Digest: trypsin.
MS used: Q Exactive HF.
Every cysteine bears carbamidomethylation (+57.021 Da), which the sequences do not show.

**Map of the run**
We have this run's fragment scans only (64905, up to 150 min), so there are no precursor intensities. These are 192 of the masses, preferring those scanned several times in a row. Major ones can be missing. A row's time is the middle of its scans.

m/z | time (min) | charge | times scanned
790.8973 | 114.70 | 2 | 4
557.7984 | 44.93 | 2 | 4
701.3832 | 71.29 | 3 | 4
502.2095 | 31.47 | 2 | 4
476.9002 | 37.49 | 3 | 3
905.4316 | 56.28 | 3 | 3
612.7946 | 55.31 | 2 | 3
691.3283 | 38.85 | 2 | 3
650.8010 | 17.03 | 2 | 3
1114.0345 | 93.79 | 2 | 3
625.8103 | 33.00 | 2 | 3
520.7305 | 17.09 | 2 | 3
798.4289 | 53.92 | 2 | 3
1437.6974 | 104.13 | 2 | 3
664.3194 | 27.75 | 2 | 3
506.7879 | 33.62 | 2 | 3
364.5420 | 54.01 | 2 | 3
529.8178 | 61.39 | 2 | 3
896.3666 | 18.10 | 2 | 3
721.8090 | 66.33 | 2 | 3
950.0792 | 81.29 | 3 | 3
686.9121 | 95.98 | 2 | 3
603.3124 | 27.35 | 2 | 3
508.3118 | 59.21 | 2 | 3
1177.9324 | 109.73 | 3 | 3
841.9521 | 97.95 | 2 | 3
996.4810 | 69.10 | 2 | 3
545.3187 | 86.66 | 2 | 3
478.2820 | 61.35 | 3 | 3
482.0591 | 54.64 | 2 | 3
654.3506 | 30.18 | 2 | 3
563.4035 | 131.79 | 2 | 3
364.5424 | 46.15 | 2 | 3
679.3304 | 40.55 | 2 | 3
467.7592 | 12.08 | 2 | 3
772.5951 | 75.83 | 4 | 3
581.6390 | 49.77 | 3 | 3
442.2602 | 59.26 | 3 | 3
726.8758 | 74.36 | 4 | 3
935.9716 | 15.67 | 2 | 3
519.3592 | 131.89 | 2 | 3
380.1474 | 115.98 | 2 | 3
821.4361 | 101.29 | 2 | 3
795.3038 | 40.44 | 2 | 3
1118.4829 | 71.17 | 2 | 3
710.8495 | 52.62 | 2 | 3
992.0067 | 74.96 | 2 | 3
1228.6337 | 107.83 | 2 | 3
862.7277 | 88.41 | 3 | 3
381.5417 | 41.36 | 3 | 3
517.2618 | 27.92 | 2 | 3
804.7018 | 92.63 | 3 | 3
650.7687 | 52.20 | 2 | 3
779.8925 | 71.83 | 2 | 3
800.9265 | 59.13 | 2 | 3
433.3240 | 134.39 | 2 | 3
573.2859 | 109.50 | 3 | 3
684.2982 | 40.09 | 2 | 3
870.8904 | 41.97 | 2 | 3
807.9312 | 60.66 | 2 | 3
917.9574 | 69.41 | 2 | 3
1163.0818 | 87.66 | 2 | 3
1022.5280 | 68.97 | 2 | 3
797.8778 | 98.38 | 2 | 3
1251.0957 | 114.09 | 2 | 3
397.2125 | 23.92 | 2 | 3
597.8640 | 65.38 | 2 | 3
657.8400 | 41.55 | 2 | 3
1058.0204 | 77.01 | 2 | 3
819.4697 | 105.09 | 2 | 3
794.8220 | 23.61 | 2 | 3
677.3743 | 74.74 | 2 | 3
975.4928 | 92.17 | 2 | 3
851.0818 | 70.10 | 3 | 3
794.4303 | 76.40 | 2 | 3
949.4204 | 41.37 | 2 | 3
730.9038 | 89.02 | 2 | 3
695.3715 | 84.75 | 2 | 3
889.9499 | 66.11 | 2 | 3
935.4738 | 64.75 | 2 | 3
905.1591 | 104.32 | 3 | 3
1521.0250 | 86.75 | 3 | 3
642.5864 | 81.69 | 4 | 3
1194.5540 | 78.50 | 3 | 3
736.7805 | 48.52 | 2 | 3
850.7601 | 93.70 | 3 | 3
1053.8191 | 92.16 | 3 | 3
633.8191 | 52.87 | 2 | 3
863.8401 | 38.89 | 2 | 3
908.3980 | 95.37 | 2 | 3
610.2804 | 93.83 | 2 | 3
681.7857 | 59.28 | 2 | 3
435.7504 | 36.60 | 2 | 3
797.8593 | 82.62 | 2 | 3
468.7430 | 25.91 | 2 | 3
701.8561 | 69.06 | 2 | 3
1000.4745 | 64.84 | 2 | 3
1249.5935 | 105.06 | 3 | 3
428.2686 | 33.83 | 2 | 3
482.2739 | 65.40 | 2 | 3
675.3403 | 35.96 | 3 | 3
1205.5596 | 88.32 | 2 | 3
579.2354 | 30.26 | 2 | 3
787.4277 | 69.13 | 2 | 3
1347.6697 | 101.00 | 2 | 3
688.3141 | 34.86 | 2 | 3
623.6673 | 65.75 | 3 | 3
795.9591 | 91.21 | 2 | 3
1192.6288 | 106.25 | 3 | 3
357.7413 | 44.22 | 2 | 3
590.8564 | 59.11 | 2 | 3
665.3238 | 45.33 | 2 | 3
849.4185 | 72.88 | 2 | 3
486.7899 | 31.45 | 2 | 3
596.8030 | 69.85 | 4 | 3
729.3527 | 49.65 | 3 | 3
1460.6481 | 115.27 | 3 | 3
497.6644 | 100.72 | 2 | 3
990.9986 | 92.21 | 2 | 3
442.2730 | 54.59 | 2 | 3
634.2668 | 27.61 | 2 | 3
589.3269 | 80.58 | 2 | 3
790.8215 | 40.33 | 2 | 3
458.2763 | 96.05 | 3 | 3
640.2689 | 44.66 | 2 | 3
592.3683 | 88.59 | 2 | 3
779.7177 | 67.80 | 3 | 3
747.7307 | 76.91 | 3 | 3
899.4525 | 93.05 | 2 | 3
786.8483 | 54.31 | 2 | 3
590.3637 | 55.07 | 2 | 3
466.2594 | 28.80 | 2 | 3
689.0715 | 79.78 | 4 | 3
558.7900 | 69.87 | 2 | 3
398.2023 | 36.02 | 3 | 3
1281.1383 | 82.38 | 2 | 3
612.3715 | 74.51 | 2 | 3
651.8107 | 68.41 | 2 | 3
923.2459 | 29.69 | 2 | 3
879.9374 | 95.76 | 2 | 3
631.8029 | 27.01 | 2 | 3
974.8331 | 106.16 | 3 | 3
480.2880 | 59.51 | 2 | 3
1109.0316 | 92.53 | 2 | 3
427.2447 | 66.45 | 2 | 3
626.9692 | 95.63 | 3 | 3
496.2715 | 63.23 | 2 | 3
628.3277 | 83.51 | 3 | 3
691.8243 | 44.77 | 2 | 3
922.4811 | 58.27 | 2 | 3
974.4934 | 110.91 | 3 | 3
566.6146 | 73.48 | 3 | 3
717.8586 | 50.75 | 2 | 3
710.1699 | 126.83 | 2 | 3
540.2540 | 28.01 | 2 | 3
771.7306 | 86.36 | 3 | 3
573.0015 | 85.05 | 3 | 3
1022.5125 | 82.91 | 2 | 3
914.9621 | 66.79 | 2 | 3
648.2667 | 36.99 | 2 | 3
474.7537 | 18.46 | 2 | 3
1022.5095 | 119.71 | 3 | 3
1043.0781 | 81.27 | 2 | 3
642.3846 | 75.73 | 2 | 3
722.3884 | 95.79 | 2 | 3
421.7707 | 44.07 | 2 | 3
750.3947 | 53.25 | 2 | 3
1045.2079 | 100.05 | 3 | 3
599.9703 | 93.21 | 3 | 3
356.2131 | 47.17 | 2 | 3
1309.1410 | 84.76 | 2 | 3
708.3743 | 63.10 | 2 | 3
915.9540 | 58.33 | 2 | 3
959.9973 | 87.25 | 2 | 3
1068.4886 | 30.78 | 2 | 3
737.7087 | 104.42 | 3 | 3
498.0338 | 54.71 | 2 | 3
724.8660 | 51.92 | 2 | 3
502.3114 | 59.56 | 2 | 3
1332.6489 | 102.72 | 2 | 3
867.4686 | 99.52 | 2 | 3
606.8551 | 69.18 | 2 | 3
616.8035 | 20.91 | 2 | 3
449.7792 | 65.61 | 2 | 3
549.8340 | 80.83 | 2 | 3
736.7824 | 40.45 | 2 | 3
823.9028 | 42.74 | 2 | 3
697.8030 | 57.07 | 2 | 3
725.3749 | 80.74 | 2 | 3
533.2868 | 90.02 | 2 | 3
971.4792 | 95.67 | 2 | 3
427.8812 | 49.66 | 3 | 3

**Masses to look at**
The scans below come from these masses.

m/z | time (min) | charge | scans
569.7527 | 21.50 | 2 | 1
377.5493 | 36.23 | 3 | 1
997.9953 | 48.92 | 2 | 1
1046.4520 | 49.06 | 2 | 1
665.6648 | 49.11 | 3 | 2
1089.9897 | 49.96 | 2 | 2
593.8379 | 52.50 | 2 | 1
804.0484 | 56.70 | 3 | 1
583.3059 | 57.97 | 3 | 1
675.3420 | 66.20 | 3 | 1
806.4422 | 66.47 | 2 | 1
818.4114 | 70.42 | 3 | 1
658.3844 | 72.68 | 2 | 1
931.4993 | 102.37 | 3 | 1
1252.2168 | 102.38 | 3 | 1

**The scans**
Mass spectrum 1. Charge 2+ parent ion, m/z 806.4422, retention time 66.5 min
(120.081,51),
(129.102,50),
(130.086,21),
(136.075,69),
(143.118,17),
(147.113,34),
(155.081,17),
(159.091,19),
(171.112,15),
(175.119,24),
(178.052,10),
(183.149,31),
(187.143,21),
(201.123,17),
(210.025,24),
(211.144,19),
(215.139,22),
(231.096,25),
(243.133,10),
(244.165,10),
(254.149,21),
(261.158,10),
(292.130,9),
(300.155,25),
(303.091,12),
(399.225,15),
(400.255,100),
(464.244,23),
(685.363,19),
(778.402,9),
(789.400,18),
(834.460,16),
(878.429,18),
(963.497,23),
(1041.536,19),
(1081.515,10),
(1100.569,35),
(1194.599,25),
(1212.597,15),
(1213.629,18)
Rank 1: IEGVLHEFSSIPGVK 0.99
Ion assignments:
mz,ion
120.081,imm(F)
129.102,y1-H2O
130.086,y1-NH3
147.113,y1
155.081,internal-PG
183.149,internal-IP-CO
201.123,internal-SI
211.144,internal-IP
215.139,a2
243.133,b2
254.149,internal-PGV
300.155,b3
399.225,b4
400.255,y4
778.402,b7
834.460,y8
1081.515,b10-H2O
1100.569,y10
1194.599,b11-H2O

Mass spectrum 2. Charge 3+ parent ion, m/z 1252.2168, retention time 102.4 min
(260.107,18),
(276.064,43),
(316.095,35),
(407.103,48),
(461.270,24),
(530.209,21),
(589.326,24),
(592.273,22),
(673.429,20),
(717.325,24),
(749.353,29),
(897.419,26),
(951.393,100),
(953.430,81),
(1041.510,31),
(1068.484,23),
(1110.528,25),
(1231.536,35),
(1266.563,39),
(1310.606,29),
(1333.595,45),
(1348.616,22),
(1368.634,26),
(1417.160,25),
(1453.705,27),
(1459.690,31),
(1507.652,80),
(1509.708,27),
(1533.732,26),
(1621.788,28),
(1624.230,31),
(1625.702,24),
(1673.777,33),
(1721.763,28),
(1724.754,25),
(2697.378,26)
Rank 1: KGDTDFSAEPAFFESAESLDEFTYDGFCGANLSK isolated at M+2 0.60
Ion assignments:
mz,ion
461.270,y4
589.326,y6
592.273,internal-PAFFE
749.353,y7
951.393,b9
953.430,y17-H2O++
1068.484,y10
1231.536,y11
1266.563,b12

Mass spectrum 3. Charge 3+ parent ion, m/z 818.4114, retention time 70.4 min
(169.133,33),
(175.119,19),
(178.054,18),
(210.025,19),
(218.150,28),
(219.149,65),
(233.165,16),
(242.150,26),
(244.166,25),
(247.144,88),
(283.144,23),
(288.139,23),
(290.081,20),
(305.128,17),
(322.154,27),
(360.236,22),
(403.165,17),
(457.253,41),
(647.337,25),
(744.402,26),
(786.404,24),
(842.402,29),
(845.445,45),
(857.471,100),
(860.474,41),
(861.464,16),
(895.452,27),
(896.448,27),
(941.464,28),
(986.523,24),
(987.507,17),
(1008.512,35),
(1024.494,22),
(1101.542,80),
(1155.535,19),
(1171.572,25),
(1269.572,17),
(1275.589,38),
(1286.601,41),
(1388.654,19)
Rank 1: DDKGQVAGAVLQNMETGEYQVAK isolated at M+2 0.85
Ion assignments:
mz,ion
218.150,y2
322.154,b6++
842.402,b9
895.452,y8
896.448,y17-NH3++
941.464,b10
1024.494,y9
1155.535,y10
1269.572,y11

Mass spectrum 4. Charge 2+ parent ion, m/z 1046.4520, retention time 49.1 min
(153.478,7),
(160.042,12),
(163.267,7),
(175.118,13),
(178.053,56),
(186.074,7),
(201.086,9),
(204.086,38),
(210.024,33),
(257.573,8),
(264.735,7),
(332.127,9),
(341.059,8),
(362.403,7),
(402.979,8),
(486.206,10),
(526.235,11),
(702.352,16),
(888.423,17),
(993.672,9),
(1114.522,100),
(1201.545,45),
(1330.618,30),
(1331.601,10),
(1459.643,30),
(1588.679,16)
Rank 1: EAMATEEESPEWGNQEVR 0.99
Ion assignments:
mz,ion
175.118,y1
201.086,b2
332.127,b3
486.206,b5-H2O
702.352,y6
888.423,y7
1114.522,y9
1201.545,y10
1330.618,y11
1459.643,y12
1588.679,y13

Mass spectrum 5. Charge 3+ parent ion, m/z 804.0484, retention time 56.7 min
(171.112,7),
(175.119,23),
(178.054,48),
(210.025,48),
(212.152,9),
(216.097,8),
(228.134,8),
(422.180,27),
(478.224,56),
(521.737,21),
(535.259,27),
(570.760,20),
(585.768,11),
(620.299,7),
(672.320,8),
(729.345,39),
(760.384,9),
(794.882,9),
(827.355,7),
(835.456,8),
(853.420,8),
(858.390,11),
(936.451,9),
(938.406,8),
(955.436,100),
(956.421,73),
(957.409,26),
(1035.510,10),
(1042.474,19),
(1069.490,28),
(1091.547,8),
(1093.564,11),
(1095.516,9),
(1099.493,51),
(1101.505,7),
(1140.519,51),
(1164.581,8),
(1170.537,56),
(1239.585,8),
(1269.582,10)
Rank 1: DTYGDKFEIAVAGSPEGHISCR isolated at M+1 0.99
Ion assignments:
mz,ion
171.112,internal-AV
175.119,y1
216.097,internal-AGS
228.134,internal-VAG
422.180,y3
478.224,y8++
521.737,y9++
535.259,y4
570.760,b10++
585.768,y11++
620.299,b11++
672.320,y5
729.345,y6
827.355,b7
858.390,y7
938.406,b8-H2O
955.436,y8
1042.474,y9
1069.490,b9
1099.493,y10
1140.519,b10
1170.537,y11
1239.585,b11
1269.582,y12

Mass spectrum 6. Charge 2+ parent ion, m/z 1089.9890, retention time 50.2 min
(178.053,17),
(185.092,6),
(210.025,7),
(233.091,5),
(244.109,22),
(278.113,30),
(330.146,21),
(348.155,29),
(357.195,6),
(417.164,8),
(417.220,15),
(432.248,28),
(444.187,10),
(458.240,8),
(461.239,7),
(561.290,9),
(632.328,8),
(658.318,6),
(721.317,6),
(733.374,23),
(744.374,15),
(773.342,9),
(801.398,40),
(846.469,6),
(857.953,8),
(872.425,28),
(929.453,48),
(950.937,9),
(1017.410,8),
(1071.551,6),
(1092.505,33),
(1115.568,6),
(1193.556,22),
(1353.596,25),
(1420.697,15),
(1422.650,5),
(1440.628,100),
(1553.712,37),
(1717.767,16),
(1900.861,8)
Rank 1: YNPSYISCTYGAGGGNVGANR isolated at M+1 0.99
Ion assignments:
mz,ion
185.092,internal-PS
278.113,b2
330.146,internal-PSY-H2O
348.155,internal-PSY
417.220,y4
444.187,b4-H2O
461.239,internal-PSYI
721.317,b6-NH3
744.374,y8
801.398,y9
872.425,y10
929.453,y11
950.937,y19++
1092.505,y12
1193.556,y13
1353.596,y14
1440.628,y15
1553.712,y16
1900.861,y19

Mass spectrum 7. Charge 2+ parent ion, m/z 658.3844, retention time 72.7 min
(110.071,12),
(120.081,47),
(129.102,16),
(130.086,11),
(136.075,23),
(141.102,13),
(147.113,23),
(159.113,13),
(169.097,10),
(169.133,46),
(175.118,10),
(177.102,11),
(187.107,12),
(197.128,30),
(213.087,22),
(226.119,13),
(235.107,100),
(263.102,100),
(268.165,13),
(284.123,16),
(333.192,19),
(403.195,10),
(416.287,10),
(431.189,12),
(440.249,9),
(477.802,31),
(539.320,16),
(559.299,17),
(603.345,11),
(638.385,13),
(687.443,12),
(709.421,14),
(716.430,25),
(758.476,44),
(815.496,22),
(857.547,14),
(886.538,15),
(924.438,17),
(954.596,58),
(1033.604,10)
Rank 1: DFVPVATAVVAVK 0.99
Ion assignments:
mz,ion
120.081,imm(F)
129.102,y1-H2O
130.086,y1-NH3
147.113,y1
169.133,internal-VP-CO
197.128,internal-VP
235.107,a2
263.102,b2
268.165,internal-PVA
416.287,y4
440.249,internal-PVATA
477.802,y10++
539.320,internal-PVATAV
687.443,y7
758.476,y8
857.547,y9
954.596,y10
Looks chimeric with: APDFAVIVNAATK/2 at m/z 658.86, with b2 169.097, b3 284.123, b4 431.189, y6 603.345, y7 716.430, y8 815.496, y9 886.538, y10 1033.604

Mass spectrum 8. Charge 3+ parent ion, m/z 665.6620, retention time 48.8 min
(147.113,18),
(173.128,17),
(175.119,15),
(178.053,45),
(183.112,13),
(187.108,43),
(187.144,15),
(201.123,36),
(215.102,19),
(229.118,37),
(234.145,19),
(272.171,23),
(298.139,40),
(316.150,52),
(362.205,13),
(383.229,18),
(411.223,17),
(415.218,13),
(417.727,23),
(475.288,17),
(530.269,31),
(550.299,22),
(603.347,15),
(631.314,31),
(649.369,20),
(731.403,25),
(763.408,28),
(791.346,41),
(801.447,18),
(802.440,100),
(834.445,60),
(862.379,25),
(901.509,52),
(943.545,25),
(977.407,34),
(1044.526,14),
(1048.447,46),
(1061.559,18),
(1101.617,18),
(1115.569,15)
Rank 1: LHDIAVNAIADACTGSNPR 0.99
Ion assignments:
mz,ion
175.119,y1
272.171,y2
417.727,b8++
530.269,y5
550.299,b5
631.314,y6
649.369,b6
763.408,b7
791.346,y7
834.445,b8
862.379,y8
977.407,y9
1048.447,y10
Looks chimeric with: LDSLVAQQLQSK/2 at m/z 665.37, with y1 147.113, b2 229.118, y2 234.145, b3 316.150, y3 362.205, y4 475.288, y5 603.347, y6 731.403, y7 802.440, y8 901.509

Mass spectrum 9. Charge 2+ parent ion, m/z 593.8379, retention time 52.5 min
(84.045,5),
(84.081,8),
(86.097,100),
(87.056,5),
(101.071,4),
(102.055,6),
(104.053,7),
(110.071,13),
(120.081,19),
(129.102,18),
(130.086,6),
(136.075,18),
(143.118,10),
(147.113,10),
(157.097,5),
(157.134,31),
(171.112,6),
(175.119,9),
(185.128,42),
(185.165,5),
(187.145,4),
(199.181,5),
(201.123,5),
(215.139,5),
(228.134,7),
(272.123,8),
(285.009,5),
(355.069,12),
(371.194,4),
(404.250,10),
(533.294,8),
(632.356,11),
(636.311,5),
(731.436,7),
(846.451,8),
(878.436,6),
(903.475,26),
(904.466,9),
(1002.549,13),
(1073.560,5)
Rank 1: IAVGDVVEGTVK 0.99
Ion assignments:
mz,ion
84.045,imm(E-H2O)
84.081,imm(K-NH3)
86.097,imm(L/I)
102.055,imm(E)
129.102,y1-H2O
130.086,y1-NH3
143.118,internal-AV-CO
147.113,y1
157.097,internal-VG
157.134,a2
171.112,internal-AV
185.128,b2
201.123,internal-TV
228.134,internal-AVG
272.123,internal-VGD
371.194,internal-VGDV
404.250,y4
533.294,y5
632.356,y6
731.436,y7
846.451,y8
903.475,y9
1002.549,y10

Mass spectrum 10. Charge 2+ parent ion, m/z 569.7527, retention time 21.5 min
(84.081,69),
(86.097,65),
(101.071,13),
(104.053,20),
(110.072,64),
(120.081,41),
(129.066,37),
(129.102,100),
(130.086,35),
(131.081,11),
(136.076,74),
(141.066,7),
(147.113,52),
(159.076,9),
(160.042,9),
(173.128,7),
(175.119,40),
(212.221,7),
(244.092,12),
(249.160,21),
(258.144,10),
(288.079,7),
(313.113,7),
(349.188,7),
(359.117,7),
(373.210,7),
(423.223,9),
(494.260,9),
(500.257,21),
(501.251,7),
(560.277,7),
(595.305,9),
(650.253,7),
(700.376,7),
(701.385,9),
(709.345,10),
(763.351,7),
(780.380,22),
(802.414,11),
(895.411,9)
Rank 1: AGDDANTAFEK 0.99
Ion assignments:
mz,ion
84.081,imm(K-NH3)
101.071,a2
120.081,imm(F)
129.066,b2
129.102,y1-H2O
130.086,y1-NH3
147.113,y1
244.092,b3
258.144,y2-H2O
288.079,internal-GDD
359.117,b4
423.223,y3
494.260,y4
595.305,y5
709.345,y6
763.351,y7-NH3
780.380,y7
895.411,y8

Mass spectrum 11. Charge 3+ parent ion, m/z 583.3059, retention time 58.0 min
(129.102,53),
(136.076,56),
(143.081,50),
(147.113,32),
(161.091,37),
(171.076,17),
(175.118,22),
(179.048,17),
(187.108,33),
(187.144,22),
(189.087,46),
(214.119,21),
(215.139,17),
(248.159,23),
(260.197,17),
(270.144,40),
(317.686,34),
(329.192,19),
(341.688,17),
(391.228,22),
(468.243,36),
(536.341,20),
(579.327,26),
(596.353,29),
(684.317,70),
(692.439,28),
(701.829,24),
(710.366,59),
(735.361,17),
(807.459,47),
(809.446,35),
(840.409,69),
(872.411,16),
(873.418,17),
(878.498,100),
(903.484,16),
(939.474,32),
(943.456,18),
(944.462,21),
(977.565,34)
Rank 1: TLIHNMVVGVSEGYTK 0.99
Ion assignments:
mz,ion
129.102,y1-H2O
136.076,imm(Y)
147.113,y1
187.144,a2
215.139,b2
248.159,y2
468.243,y4
579.327,b5
684.317,y6
701.829,y13-H2O++
710.366,b6
809.446,b7
840.409,y8
939.474,y9

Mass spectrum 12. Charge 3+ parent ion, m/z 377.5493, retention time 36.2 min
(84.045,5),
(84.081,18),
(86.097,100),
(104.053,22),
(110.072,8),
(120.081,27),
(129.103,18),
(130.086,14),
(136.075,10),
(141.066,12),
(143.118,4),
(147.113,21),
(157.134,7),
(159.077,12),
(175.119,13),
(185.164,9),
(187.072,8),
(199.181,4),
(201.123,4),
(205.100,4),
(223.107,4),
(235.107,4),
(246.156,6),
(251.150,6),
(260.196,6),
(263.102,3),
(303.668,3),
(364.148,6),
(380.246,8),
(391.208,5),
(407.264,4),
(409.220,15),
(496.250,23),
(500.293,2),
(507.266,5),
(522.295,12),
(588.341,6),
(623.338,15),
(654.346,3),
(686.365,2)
Rank 1: LHSAILSYAR 0.99
Ion assignments:
mz,ion
86.097,imm(L/I)
110.072,imm(H)
136.075,imm(Y)
141.066,internal-SA-H2O
159.077,internal-SA
175.119,y1
201.123,internal-LS
235.107,internal-YA
246.156,y2
251.150,b2
391.208,b4-H2O
409.220,b4
496.250,y4

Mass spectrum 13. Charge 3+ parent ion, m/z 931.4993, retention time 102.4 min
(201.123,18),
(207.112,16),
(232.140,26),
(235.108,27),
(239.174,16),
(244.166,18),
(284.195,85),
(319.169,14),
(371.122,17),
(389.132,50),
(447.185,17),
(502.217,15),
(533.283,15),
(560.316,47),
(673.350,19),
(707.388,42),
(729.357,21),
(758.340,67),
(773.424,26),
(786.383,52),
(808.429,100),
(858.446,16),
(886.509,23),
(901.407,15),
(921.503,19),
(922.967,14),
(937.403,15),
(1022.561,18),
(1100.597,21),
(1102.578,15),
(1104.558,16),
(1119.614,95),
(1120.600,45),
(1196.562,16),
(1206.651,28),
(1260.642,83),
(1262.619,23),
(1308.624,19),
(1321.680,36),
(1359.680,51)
Rank 1: LGLVPYGEILGQTEDSPTLTFNTIGR isolated at M+1 0.90
Ion assignments:
mz,ion
232.140,y2
284.195,b3
447.185,internal-PYGE
560.316,y5
673.350,internal-PYGEIL
707.388,y6
808.429,y7
921.503,y8
1022.561,y9
1102.578,y10-NH3
1119.614,y10
1206.651,y11
1321.680,y12

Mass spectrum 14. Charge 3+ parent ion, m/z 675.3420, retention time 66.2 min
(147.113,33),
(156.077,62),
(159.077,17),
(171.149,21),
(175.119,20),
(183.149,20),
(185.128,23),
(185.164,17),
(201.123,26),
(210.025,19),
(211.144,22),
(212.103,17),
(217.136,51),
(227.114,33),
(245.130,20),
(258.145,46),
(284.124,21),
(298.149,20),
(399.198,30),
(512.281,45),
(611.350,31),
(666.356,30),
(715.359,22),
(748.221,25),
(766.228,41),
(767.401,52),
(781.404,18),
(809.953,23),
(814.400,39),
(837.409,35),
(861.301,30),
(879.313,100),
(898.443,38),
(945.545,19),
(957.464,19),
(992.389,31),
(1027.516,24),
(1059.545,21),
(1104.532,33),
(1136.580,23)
Rank 1: GRETELGAVNVMTGIYTGR 0.90
Ion assignments:
mz,ion
175.119,y1
666.356,y6
767.401,y7
814.400,b8
898.443,y8
1027.516,b10

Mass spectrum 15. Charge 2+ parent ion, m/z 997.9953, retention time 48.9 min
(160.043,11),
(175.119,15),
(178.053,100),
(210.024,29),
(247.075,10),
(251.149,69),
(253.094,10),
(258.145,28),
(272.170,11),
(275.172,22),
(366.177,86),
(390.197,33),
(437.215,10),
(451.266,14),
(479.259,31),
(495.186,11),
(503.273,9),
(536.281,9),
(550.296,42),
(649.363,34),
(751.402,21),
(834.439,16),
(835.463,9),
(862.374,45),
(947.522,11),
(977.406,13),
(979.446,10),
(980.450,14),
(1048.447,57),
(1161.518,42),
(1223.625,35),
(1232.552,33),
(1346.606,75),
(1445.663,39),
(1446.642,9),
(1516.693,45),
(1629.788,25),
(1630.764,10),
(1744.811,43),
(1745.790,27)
The same neutral mass as scan 8, in a different charge state and at about the same time. The peaks in common include that scan's b5, b6, b8, y1, y2, y8, y9 and y10.
Rank 1: LHDIAVNAIADACTGSNPR 0.90
Ion assignments:
mz,ion
175.119,y1
251.149,b2
253.094,internal-HD
272.170,y2
366.177,b3
437.215,internal-HDIA
451.266,a4
479.259,b4
550.296,b5
649.363,b6
834.439,b8
862.374,y8
947.522,b9
977.406,y9
1048.447,y10
1161.518,y11
1232.552,y12
1346.606,y13
1445.663,y14
1516.693,y15
1629.788,y16
1744.811,y17

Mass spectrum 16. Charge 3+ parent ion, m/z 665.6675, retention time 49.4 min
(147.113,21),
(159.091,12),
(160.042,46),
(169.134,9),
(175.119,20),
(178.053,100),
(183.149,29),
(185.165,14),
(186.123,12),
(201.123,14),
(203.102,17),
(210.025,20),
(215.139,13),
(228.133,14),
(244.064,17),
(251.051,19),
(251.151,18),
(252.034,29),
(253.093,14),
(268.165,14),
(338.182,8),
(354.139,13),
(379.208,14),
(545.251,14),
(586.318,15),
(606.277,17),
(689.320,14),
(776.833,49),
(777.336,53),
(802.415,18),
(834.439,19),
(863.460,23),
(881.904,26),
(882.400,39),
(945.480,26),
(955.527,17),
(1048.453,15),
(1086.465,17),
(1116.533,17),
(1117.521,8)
Same neutral mass as scan 15, in a different charge state and at about the same time. Recurring here: scan 15's b2, b8, y1 and y10.
Rank 1: LHDIAVNAIADACTGSNPR 0.60
Ion assignments:
mz,ion
175.119,y1
251.151,b2
338.182,a3
834.439,b8
1048.453,y10

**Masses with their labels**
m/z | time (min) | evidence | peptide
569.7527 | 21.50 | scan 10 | AGDDANTAFEK
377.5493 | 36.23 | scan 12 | LHSAILSYAR
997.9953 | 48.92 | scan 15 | LHDIAVNAIADACTGSNPR
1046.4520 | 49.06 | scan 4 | EAMATEEESPEWGNQEVR
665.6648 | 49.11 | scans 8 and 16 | LHDIAVNAIADACTGSNPR
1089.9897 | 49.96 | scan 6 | YNPSYISCTYGAGGGNVGANR isolated at M+1
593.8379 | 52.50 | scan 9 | IAVGDVVEGTVK
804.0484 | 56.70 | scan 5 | DTYGDKFEIAVAGSPEGHISCR isolated at M+1
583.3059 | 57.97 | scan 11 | TLIHNMVVGVSEGYTK
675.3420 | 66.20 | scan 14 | GRETELGAVNVMTGIYTGR
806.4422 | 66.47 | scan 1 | IEGVLHEFSSIPGVK
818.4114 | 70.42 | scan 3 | DDKGQVAGAVLQNMETGEYQVAK isolated at M+2
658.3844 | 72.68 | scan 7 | DFVPVATAVVAVK
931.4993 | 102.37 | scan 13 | LGLVPYGEILGQTEDSPTLTFNTIGR isolated at M+1
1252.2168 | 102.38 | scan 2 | KGDTDFSAEPAFFESAESLDEFTYDGFCGANLSK isolated at M+2 (uncertain)